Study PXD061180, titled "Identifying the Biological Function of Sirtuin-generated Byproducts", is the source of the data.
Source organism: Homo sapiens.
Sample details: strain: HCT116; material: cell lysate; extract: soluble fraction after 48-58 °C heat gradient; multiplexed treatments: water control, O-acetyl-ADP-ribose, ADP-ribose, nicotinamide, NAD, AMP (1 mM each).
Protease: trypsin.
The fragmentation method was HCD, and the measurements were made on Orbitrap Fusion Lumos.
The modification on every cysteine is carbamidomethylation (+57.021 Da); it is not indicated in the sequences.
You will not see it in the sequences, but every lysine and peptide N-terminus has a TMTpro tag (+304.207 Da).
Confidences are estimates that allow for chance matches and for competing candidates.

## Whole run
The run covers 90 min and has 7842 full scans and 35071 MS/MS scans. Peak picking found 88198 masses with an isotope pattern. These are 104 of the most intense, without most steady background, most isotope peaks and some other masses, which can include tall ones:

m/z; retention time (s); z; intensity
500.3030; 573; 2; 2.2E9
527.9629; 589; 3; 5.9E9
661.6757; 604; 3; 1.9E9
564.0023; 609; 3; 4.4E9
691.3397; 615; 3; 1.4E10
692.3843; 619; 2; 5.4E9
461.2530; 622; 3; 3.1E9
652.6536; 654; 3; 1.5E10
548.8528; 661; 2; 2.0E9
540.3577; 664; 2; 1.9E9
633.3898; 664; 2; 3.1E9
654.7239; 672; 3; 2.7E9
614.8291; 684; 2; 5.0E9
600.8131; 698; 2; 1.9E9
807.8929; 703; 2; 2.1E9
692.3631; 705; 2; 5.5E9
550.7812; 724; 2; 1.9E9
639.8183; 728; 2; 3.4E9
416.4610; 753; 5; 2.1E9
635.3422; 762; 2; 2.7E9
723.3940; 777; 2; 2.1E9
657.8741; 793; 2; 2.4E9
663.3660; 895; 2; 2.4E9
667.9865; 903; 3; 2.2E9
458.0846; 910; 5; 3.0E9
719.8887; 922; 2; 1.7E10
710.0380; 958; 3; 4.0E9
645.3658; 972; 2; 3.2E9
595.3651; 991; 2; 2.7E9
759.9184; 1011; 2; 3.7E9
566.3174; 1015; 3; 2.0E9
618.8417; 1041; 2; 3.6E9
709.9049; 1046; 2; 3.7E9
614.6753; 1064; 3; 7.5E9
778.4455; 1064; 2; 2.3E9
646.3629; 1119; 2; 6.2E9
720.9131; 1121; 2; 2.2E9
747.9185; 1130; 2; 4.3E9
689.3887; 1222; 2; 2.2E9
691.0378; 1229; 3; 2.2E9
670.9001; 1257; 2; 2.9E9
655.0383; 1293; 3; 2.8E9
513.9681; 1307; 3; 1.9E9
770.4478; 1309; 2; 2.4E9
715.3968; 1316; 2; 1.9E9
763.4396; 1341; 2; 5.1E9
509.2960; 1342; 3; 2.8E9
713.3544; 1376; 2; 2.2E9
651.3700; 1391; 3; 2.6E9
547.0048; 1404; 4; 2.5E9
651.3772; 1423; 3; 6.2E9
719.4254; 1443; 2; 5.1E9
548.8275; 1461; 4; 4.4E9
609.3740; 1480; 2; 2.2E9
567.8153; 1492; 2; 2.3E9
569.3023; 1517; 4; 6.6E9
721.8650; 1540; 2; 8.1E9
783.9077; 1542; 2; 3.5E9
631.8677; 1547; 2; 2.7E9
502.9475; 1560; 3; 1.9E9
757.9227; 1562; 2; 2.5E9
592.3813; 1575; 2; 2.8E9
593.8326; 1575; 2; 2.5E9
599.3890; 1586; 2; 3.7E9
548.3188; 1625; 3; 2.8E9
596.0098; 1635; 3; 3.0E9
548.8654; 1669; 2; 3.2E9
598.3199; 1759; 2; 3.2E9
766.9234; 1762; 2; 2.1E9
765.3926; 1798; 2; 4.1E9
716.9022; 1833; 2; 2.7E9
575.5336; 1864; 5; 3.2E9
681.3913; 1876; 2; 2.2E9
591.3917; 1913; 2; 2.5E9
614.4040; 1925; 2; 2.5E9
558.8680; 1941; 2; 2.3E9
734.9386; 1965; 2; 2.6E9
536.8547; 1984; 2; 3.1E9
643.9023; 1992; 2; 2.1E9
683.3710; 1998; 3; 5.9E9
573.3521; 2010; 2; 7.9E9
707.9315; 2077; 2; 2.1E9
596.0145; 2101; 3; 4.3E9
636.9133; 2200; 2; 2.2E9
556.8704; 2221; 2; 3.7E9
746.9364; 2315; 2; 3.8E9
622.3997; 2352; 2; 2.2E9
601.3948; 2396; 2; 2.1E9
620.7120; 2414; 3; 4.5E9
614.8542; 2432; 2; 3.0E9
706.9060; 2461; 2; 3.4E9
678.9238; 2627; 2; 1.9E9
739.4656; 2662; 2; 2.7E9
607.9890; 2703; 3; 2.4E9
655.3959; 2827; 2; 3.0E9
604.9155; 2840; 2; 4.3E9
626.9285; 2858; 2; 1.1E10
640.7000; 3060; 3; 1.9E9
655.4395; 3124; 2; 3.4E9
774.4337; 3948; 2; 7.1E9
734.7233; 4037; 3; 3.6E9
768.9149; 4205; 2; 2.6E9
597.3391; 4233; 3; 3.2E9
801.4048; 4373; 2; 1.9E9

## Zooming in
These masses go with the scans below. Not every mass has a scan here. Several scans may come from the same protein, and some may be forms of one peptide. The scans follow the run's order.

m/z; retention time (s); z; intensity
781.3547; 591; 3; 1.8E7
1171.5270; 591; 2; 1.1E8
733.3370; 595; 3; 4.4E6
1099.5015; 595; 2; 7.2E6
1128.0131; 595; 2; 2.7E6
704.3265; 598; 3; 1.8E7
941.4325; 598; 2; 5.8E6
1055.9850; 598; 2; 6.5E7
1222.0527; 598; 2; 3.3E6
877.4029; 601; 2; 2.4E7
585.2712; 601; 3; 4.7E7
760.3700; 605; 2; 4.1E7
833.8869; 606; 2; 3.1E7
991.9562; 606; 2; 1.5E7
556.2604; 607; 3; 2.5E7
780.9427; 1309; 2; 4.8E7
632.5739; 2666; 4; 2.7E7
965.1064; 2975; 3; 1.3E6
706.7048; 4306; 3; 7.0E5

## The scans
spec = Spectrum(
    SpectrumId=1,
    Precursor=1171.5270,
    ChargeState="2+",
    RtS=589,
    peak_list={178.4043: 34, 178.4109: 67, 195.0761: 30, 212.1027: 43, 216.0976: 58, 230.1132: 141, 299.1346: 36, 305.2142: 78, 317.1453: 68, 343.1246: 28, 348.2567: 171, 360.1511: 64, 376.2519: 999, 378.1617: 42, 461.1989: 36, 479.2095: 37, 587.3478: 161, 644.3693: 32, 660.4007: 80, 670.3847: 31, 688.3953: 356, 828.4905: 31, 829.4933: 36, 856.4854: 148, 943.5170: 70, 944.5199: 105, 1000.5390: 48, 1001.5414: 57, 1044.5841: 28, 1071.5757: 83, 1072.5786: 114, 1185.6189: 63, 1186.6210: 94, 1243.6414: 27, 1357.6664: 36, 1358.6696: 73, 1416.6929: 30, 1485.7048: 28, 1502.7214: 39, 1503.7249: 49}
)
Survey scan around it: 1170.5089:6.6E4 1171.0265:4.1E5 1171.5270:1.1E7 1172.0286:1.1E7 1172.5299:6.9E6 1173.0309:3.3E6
Assignments: y4 at 378.1617; y5 +T at 479.2095; b1 +A at 376.2519; b3 +PN at 587.3478; b4 +T at 688.3953; b6 +PA at 856.4854; b7 +S at 943.5170; b8 +G at 1000.5390; b9 +A at 1071.5757; b10 +N at 1185.6189; b12 +GD at 1357.6664; y4-H2O at 360.1511; y5-H2O at 461.1989; b4-H2O at 670.3847; a1 at 348.2567; a4 at 660.4007; a6 at 828.4905; internal PN at 212.1027; internal NT at 216.0976; internal QT at 230.1132; internal SQT-H2O at 299.1346; internal SQT at 317.1453; cleaved tag at 305.2142; b8 isotope at 1001.5414
Peptide: APNTPASGANGDGSM[+15.9949]SQTQSGS, firm, 99%

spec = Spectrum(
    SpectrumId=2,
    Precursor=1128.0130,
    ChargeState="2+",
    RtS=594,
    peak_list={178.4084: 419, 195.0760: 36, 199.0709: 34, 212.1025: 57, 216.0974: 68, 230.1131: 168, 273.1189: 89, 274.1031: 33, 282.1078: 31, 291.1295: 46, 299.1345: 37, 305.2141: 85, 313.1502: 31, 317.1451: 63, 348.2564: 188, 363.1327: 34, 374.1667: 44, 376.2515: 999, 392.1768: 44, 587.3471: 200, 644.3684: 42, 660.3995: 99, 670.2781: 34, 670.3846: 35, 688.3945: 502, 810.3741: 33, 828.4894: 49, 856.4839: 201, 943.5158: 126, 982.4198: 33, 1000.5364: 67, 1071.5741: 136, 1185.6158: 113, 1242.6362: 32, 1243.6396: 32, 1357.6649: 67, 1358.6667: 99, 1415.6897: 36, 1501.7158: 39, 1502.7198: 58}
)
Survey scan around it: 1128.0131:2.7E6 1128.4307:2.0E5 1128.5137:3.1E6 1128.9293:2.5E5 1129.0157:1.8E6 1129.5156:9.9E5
Relative to scan 1, the neutral mass is about 87.03 Da lighter. Shared peaks include scan 1's b3, b4, b6, b7, b8, b9, b10 and b12. Moved by the same mass: that scan's y4 to 291.1295 (y3 here), y5 to 392.1768 (y4 here).
Assignments: y3 +QSG at 291.1295; y4 +T at 392.1768; b1 +A at 376.2515; b3 +PN at 587.3471; b4 +T at 688.3945; b6 +PA at 856.4839; b7 +S at 943.5158; b8 +G at 1000.5364; b9 +A at 1071.5741; b10 +N at 1185.6158; b11 +G at 1242.6362; b12 +D at 1357.6649; b14 +GS at 1501.7158; y3-H2O at 273.1189; y3-NH3 at 274.1031; y4-H2O at 374.1667; b4-H2O at 670.3846; a1 at 348.2564; a4 at 660.3995; a6 at 828.4894; internal PN at 212.1025; internal NT at 216.0974; internal QT at 230.1131; internal SQT-H2O at 299.1345; internal PNT at 313.1502; internal SQT at 317.1451; internal M[+15.9949]SQ at 363.1327; cleaved tag at 305.2141; b11 isotope at 1243.6396; b12 isotope at 1358.6667; b14 isotope at 1502.7198
Peptide: APNTPASGANGDGSM[+15.9949]SQTQSG, firm, 99%

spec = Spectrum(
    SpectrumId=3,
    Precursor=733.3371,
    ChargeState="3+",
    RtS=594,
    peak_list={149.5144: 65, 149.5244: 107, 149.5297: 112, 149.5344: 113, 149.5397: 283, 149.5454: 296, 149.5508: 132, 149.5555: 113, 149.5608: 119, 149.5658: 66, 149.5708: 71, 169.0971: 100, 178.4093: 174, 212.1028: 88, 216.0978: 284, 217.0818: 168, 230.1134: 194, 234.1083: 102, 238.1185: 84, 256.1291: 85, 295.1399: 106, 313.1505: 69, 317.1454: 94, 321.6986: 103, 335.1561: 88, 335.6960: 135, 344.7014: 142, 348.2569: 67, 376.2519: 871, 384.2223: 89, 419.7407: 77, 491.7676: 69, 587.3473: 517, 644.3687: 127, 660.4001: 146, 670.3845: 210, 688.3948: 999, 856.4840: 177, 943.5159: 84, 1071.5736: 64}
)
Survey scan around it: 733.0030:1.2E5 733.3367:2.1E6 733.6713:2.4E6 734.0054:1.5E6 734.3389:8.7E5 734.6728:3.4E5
Compared with scan 2, the neutral mass is about 57.02 Da lighter. The two peak together, so the shorter may have broken off the longer in the ion source. Recurring here: scan 2's b1, b3, b4, b6, b7 and b9. Moved by the same mass: that scan's y3 to 234.1083 (y2 here), y4 to 335.1561 (y3 here).
Assignments: y2 +QS at 234.1083; y3 +T at 335.1561; b1 +A at 376.2519; b3 +PN at 587.3473; b4 +T at 688.3948; b6 +PA at 856.4840; b7 +S at 943.5159; b9 +GA at 1071.5736; y2-H2O at 216.0978; y2-NH3 at 217.0818; y3-H2O at 317.1454; b4-H2O at 670.3845; a1 at 348.2569; a4 at 660.4001; internal PA at 169.0971; internal PN at 212.1028; internal QT at 230.1134; internal PAS-H2O at 238.1185; internal PAS at 256.1291; internal PNT-H2O at 295.1399; internal PNT at 313.1505
Peptide: APNTPASGANGDGSM[+15.9949]SQTQS, good, 90%

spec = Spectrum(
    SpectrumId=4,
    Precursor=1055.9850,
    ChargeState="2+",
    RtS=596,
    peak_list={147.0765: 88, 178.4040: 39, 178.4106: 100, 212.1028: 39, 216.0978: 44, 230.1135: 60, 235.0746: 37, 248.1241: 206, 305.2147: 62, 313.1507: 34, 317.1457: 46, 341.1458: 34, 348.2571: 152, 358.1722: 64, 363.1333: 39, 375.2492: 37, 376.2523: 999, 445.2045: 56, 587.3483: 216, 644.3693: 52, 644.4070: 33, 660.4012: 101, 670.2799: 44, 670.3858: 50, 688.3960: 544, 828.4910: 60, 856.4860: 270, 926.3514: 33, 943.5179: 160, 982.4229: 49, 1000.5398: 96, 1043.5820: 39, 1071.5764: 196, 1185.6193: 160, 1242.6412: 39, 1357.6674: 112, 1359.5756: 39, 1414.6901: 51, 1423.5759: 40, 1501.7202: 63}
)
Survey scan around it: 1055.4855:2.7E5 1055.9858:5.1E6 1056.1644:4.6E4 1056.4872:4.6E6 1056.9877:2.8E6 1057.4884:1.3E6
Compared with scan 3, the neutral mass is about 87.03 Da lighter. The peaks in common include scan 3's b1, b3, b4, b6, b7 and b9. Shifted by that mass: that scan's y2 to 147.0765 (y1 here), y3 to 248.1241 (y2 here).
Assignments: y1 +Q at 147.0765; y2 +T at 248.1241; y9 at 926.3514; y15 at 1423.5759; b1 +A at 376.2523; b3 +PN at 587.3483; b4 +T at 688.3960; b6 +PA at 856.4860; b7 +S at 943.5179; b8 +G at 1000.5398; b9 +A at 1071.5764; b10 +N at 1185.6193; b11 +G at 1242.6412; b12 +D at 1357.6674; b13 +G at 1414.6901; b14 +S at 1501.7202; y2-H2O at 230.1135; y3-H2O at 358.1722; y4-H2O at 445.2045; y15-CH4SO at 1359.5756; b4-H2O at 670.3858; a1 at 348.2571; a4 at 660.4012; a6 at 828.4910; a9 at 1043.5820; internal PN at 212.1028; internal NT at 216.0978; internal SM[+15.9949] at 235.0746; internal PNT at 313.1507; internal SQT at 317.1457; internal M[+15.9949]SQ at 363.1333; cleaved tag at 305.2147
Peptide: APNTPASGANGDGSM[+15.9949]SQTQ, firm, 99%

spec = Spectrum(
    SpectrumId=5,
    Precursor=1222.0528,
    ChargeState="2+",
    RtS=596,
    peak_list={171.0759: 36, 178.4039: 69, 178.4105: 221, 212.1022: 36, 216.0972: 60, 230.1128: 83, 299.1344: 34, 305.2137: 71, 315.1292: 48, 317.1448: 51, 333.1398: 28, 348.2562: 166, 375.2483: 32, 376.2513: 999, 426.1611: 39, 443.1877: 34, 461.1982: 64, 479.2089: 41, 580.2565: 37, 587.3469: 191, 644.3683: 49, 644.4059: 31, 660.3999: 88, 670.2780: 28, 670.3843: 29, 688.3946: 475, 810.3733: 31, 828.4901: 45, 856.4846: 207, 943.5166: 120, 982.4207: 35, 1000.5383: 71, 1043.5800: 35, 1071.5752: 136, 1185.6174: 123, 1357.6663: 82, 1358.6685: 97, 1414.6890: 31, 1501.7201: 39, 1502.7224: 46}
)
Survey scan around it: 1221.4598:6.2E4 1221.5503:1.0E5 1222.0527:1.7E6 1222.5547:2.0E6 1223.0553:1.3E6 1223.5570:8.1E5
Against scan 1, this peptide measures about 101.05 Da heavier. Shared peaks include scan 1's b3, b4, b6, b7, b8, b9, b10 and b12. Shifted by that mass: scan 1's y4 to 479.2089 (y5 here), y5 to 580.2565 (y6 here).
Assignments: y5 at 479.2089; y6 +T at 580.2565; b1 +A at 376.2513; b3 +PN at 587.3469; b4 +T at 688.3946; b6 +PA at 856.4846; b7 +S at 943.5166; b8 +G at 1000.5383; b9 +A at 1071.5752; b10 +N at 1185.6174; b12 +GD at 1357.6663; b13 +G at 1414.6890; b14 +S at 1501.7201; y4-H2O at 333.1398; y5-H2O at 461.1982; b4-H2O at 670.3843; a1 at 348.2562; a4 at 660.3999; a6 at 828.4901; a9 at 1043.5800; internal PN at 212.1022; internal NT at 216.0972; internal QT at 230.1128; internal SQT-H2O at 299.1344; internal SQT at 317.1448; cleaved tag at 305.2137; b12 isotope at 1358.6685; b14 isotope at 1502.7224
Peptide: APNTPASGANGDGSM[+15.9949]SQTQSGST, firm, 99%

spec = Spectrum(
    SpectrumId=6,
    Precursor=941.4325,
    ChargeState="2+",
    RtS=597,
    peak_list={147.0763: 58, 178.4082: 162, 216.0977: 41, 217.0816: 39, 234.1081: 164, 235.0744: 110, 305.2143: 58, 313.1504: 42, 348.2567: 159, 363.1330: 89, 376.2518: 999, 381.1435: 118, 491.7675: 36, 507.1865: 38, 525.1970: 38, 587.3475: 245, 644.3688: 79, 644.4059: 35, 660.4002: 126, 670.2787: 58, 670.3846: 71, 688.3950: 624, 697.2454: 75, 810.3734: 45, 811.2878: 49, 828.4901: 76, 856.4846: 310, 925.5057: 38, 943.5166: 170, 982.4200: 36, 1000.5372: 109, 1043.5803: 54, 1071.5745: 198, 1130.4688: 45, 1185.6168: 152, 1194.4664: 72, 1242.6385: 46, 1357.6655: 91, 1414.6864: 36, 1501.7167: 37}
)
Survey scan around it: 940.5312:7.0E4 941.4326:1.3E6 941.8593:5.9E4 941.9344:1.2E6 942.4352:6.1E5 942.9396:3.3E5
Compared with scan 4, the neutral mass is about 229.10 Da lighter. The two peak together, so the shorter may have broken off the longer in the ion source. Shared peaks include that scan's b8, b9, b10, b11, b12, b13, b14 and y1. Shifted by that mass: that scan's y9 to 697.2454 (y7 here), y15 to 1194.4664 (y13 here).
Assignments: y1 +Q at 147.0763; y2 +S at 234.1081; y3 +M[+15.9949] at 381.1435; y5 +GS at 525.1970; y7 +GD at 697.2454; y8 +N at 811.2878; y13 at 1194.4664; b1 +A at 376.2518; b3 +PN at 587.3475; b4 +T at 688.3950; b6 +PA at 856.4846; b7 +S at 943.5166; b8 +G at 1000.5372; b9 +A at 1071.5745; b10 +N at 1185.6168; b11 +G at 1242.6385; b12 +D at 1357.6655; b13 +G at 1414.6864; b14 +S at 1501.7167; y2-H2O at 216.0977; y2-NH3 at 217.0816; y3-H2O at 363.1330; y5-H2O at 507.1865; y13-CH4SO at 1130.4688; b4-H2O at 670.3846; b7-H2O at 925.5057; a1 at 348.2567; a4 at 660.4002; a6 at 828.4901; a9 at 1043.5803; internal SM[+15.9949] at 235.0744; internal PNT at 313.1504; cleaved tag at 305.2143
Peptide: APNTPASGANGDGSM[+15.9949]SQ, firm, 99%

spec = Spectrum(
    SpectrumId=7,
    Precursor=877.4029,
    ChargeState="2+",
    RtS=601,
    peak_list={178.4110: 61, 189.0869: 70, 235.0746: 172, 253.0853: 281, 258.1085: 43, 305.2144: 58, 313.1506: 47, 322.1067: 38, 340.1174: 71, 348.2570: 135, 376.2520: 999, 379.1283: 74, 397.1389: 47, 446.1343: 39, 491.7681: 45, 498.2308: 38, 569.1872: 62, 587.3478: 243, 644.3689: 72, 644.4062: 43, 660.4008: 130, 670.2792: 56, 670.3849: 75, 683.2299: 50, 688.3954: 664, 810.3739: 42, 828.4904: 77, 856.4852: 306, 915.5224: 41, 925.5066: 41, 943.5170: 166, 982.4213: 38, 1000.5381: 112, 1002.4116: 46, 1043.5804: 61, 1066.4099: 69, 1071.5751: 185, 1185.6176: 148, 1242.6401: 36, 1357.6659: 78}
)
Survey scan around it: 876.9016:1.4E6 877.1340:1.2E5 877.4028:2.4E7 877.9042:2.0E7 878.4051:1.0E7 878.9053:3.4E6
Against scan 6, this peptide measures about 128.06 Da lighter. The peaks in common include that scan's b4, b6, b7, b8, b9, b10, b11 and b12. Moved by the same mass: that scan's y3 to 253.0853 (y2 here), y5 to 397.1389 (y4 here), y7 to 569.1872 (y6 here), y8 to 683.2299 (y7 here), y13 to 1066.4099 (y12 here).
Assignments: y2 +M[+15.9949]S at 253.0853; y3 +S at 340.1174; y4 +G at 397.1389; y6 +GD at 569.1872; y7 +N at 683.2299; y12 at 1066.4099; b1 +A at 376.2520; b3 +PN at 587.3478; b4 +T at 688.3954; b6 +PA at 856.4852; b7 +S at 943.5170; b8 +G at 1000.5381; b9 +A at 1071.5751; b10 +N at 1185.6176; b11 +G at 1242.6401; b12 +D at 1357.6659; y2-CH4SO at 189.0869; y2-H2O at 235.0746; y3-H2O at 322.1067; y4-H2O at 379.1283; y12-CH4SO at 1002.4116; b4-H2O at 670.3849; b7-H2O at 925.5066; a1 at 348.2570; a4 at 660.4008; a6 at 828.4904; a7 at 915.5224; a9 at 1043.5804; internal PNT at 313.1506; internal PASGAN at 498.2308; cleaved tag at 305.2144
Peptide: APNTPASGANGDGSM[+15.9949]S, firm, 99%

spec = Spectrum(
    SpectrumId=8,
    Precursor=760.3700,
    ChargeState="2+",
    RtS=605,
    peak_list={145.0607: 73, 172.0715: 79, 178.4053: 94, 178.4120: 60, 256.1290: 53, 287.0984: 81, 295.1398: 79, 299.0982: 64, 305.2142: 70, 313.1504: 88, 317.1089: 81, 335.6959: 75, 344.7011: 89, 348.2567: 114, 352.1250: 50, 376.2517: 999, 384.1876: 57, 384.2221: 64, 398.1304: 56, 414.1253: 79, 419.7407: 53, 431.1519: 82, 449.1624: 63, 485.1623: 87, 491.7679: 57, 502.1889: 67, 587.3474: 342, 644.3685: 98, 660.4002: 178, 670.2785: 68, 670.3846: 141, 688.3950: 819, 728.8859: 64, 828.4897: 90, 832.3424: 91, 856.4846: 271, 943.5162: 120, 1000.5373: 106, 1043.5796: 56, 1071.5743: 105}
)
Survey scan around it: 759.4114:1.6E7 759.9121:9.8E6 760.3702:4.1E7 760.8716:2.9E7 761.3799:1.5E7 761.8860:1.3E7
Relative to scan 7, this peptide measures about 234.07 Da lighter. The peaks in common include that scan's b1, b3, b4, b6, b7, b8 and b9. Moved by the same mass: that scan's y7 to 449.1624 (y5 here), y12 to 832.3424 (y10 here).
Assignments: y5 at 449.1624; y10 at 832.3424; b1 +A at 376.2517; b3 +PN at 587.3474; b4 +T at 688.3950; b6 +PA at 856.4846; b7 +S at 943.5162; b8 +G at 1000.5373; b9 +A at 1071.5743; y2-H2O at 145.0607; y4-H2O at 317.1089; y5-H2O at 431.1519; y6-H2O at 502.1889; b4-H2O at 670.3846; a1 at 348.2567; a4 at 660.4002; a6 at 828.4897; a9 at 1043.5796; internal NG at 172.0715; internal PAS at 256.1290; internal NGD at 287.0984; internal PNT-H2O at 295.1398; internal PNT at 313.1504; internal NTPA at 384.1876; cleaved tag at 305.2142
Peptide: APNTPASGANGDGS, firm, 99%

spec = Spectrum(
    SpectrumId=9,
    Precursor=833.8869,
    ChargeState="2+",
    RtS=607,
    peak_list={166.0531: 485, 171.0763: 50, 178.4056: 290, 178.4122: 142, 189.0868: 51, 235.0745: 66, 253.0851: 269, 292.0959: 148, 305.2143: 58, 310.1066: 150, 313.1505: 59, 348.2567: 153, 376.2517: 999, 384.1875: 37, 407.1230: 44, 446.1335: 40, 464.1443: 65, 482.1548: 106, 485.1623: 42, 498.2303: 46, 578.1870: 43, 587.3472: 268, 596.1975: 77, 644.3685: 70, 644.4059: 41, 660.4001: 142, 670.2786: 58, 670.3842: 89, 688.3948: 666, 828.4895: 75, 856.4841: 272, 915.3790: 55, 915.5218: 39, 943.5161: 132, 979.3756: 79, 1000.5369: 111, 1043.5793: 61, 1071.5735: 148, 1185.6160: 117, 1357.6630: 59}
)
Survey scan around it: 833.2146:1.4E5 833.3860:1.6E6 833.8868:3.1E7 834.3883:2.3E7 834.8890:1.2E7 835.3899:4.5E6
Against scan 7, the neutral mass is about 87.03 Da lighter. The peaks in common include that scan's b3, b4, b6, b7, b8, b9, b10 and b12. Shifted by that mass: scan 7's y2 to 166.0531 (y1 here), y3 to 253.0851 (y2 here), y4 to 310.1066 (y3 here), y6 to 482.1548 (y5 here), y7 to 596.1975 (y6 here).
Assignments: y1 +M[+15.9949] at 166.0531; y2 +S at 253.0851; y3 +G at 310.1066; y5 +GD at 482.1548; y6 +N at 596.1975; y11 at 979.3756; b1 +A at 376.2517; b3 +PN at 587.3472; b4 +T at 688.3948; b6 +PA at 856.4841; b7 +S at 943.5161; b8 +G at 1000.5369; b9 +A at 1071.5735; b10 +N at 1185.6160; b12 +GD at 1357.6630; y2-CH4SO at 189.0868; y2-H2O at 235.0745; y3-H2O at 292.0959; y4-H2O at 407.1230; y5-H2O at 464.1443; y6-H2O at 578.1870; y11-CH4SO at 915.3790; b4-H2O at 670.3842; a1 at 348.2567; a4 at 660.4001; a6 at 828.4895; a7 at 915.5218; a9 at 1043.5793; internal PNT at 313.1505; internal NTPA at 384.1875; internal PASGAN at 498.2303; cleaved tag at 305.2143
Peptide: APNTPASGANGDGSM[+15.9949], firm, 99%

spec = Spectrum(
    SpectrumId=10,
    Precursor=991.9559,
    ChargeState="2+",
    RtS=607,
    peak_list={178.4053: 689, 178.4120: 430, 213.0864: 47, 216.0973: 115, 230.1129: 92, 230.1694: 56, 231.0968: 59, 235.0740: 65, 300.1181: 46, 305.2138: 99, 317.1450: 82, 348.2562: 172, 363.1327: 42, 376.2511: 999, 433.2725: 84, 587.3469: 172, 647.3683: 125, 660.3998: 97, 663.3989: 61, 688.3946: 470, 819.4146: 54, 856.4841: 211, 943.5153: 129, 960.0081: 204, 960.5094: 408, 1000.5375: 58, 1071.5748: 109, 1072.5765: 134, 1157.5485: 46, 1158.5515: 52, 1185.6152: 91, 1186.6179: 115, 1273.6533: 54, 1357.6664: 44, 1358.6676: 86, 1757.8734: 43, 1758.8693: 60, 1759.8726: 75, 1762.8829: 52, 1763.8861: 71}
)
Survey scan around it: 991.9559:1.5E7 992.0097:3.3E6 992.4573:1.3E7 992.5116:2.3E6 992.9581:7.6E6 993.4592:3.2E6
Against scan 6, this peptide measures about 101.05 Da heavier. Shared peaks include that scan's b3, b4, b6, b7, b8, b9, b10 and b12.
Assignments: b1 +A at 376.2511; b3 +PN at 587.3469; b4 +T at 688.3946; b6 +PA at 856.4841; b7 +S at 943.5153; b8 +G at 1000.5375; b9 +A at 1071.5748; b10 +N at 1185.6152; b12 +GD at 1357.6664; y2-H2O at 230.1129; y2-NH3 at 231.0968; y3-H2O at 317.1450; a1 at 348.2562; a4 at 660.3998; internal NT at 216.0973; internal SM[+15.9949] at 235.0740; internal M[+15.9949]SQ at 363.1327; cleaved tag at 305.2138; b9 isotope at 1072.5765; b10 isotope at 1186.6179
Peptide: APNTPASGANGDGSM[+15.9949]SQT, firm, 99%

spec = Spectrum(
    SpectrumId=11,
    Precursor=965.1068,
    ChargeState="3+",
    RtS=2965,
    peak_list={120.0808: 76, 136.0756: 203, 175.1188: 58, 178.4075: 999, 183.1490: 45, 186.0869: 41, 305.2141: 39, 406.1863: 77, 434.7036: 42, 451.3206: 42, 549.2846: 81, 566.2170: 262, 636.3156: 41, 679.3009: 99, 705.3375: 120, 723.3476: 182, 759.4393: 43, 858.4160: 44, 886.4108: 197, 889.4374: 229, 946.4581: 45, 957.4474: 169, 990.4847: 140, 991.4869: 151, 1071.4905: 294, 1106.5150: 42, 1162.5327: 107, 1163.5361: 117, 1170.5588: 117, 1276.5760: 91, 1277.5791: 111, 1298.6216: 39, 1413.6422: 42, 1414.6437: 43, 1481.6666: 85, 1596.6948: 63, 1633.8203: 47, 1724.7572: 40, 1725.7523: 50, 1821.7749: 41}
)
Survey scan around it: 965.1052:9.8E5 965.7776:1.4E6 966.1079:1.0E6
Assignments: y1 +R at 175.1188; y3 +AC at 406.1863; y4 +C at 566.2170; y5 +I at 679.3009; y7 +PL at 889.4374; y8 +T at 990.4847; y10 +GD at 1162.5327; y11 +N at 1276.5760; b2 +ED at 549.2846; b3 +S at 636.3156; b4 +S at 723.3476; b5 +Y at 886.4108; b6 +A at 957.4474; b7 +N at 1071.4905; b8 +V at 1170.5588; b9 +Q at 1298.6216; b10 +D at 1413.6422; b4-H2O at 705.3375; a5 at 858.4160; internal AN at 186.0869; imm(F) at 120.0808; imm(Y) at 136.0756; cleaved tag at 305.2141; y8 isotope at 991.4869; y10 isotope at 1163.5361; y11 isotope at 1277.5791; b10 isotope at 1414.6437
Peptide: EDSSYANVQDGFNGDTPLICACR, firm, 99%

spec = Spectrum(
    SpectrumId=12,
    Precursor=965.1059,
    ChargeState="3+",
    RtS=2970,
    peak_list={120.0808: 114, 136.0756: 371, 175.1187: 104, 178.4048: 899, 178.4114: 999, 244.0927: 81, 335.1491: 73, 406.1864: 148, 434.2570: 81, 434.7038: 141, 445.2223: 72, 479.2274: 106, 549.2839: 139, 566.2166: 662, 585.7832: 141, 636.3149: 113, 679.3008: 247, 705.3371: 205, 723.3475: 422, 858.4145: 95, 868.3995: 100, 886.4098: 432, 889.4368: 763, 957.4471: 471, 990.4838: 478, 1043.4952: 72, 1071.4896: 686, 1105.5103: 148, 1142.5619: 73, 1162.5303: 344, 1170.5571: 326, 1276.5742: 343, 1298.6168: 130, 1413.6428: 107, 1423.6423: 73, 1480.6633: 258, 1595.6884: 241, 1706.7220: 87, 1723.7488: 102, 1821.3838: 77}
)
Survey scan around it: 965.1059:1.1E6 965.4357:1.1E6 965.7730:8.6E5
Same precursor as scan 11 and at about the same time. Recurring here: that scan's y1, y3, y4, y5, y7, y8, y10 and y11.
Assignments: y1 +R at 175.1187; y2 +C at 335.1491; y3 +A at 406.1864; y4 +C at 566.2166; y5 +I at 679.3008; y7 +PL at 889.4368; y7 2+ at 445.2223; y8 +T at 990.4838; y9 +D at 1105.5103; y10 +G at 1162.5303; y11 +N at 1276.5742; y12 +F at 1423.6423; y13 +G at 1480.6633; y14 +D at 1595.6884; y15 +Q at 1723.7488; b1 +E at 434.2570; b2 +D at 549.2839; b3 +S at 636.3149; b4 +S at 723.3475; b5 +Y at 886.4098; b6 +A at 957.4471; b7 +N at 1071.4896; b8 +V at 1170.5571; b9 +Q at 1298.6168; b10 +D at 1413.6428; y15-NH3 at 1706.7220; b4-H2O at 705.3371; b5-H2O at 868.3995; a5 at 858.4145; a7 at 1043.4952; a8 at 1142.5619; internal QD at 244.0927; imm(F) at 120.0808; imm(Y) at 136.0756
Peptide: EDSSYANVQDGFNGDTPLICACR, firm, 99%

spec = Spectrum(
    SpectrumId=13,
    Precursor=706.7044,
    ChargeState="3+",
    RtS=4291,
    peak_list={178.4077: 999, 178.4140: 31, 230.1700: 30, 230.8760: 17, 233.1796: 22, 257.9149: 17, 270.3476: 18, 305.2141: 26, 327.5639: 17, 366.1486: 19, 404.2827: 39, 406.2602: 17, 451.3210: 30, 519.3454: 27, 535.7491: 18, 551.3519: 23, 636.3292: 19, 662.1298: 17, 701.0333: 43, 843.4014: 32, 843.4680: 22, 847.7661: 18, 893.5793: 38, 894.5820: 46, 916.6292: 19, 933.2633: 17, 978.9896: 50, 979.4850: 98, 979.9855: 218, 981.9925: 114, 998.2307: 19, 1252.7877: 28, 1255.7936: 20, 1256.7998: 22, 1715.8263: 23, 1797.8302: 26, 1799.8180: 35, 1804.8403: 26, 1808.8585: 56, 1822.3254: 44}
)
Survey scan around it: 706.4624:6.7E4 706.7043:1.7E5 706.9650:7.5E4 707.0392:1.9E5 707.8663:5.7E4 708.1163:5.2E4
Assignments: nothing assigned
Peptide: unassigned

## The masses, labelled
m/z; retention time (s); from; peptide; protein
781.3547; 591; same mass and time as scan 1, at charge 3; APNTPASGANGDGSM[+15.9949]SQTQSGS; Protease 1 (P15636) of Achromobacter lyticus, a contaminant
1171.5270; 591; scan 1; APNTPASGANGDGSM[+15.9949]SQTQSGS; Protease 1 (P15636) of Achromobacter lyticus, a contaminant
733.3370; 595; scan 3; APNTPASGANGDGSM[+15.9949]SQTQS; Protease 1 (P15636) of Achromobacter lyticus, a contaminant
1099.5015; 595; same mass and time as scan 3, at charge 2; APNTPASGANGDGSM[+15.9949]SQTQS; Protease 1 (P15636) of Achromobacter lyticus, a contaminant
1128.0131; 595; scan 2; APNTPASGANGDGSM[+15.9949]SQTQSG; Protease 1 (P15636) of Achromobacter lyticus, a contaminant
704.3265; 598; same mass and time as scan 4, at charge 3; APNTPASGANGDGSM[+15.9949]SQTQ; Protease 1 (P15636) of Achromobacter lyticus, a contaminant
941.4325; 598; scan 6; APNTPASGANGDGSM[+15.9949]SQ; Protease 1 (P15636) of Achromobacter lyticus, a contaminant
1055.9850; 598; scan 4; APNTPASGANGDGSM[+15.9949]SQTQ; Protease 1 (P15636) of Achromobacter lyticus, a contaminant
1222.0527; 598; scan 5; APNTPASGANGDGSM[+15.9949]SQTQSGST; Protease 1 (P15636) of Achromobacter lyticus, a contaminant
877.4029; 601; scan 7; APNTPASGANGDGSM[+15.9949]S; Protease 1 (P15636) of Achromobacter lyticus, a contaminant
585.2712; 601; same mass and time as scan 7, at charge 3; APNTPASGANGDGSM[+15.9949]S; Protease 1 (P15636) of Achromobacter lyticus, a contaminant
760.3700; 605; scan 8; APNTPASGANGDGS; Protease 1 (P15636) of Achromobacter lyticus, a contaminant
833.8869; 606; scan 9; APNTPASGANGDGSM[+15.9949]; Protease 1 (P15636) of Achromobacter lyticus, a contaminant
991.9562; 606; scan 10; APNTPASGANGDGSM[+15.9949]SQT; Protease 1 (P15636) of Achromobacter lyticus, a contaminant
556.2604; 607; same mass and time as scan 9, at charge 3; APNTPASGANGDGSM[+15.9949]; Protease 1 (P15636) of Achromobacter lyticus, a contaminant
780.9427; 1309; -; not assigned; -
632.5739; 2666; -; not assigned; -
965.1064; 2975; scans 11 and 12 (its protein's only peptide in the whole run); EDSSYANVQDGFNGDTPLICACR; ANKRD22 (rests on one peptide)
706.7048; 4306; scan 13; not assigned; -

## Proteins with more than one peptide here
- Scans 1, 2, 3, 4, 5, 6, 7, 8, 9 and 10: 10 peptides of Protease 1 (P15636, Achromobacter lyticus), a common contaminant. These scans cover residues 287-309 of its 653 residues.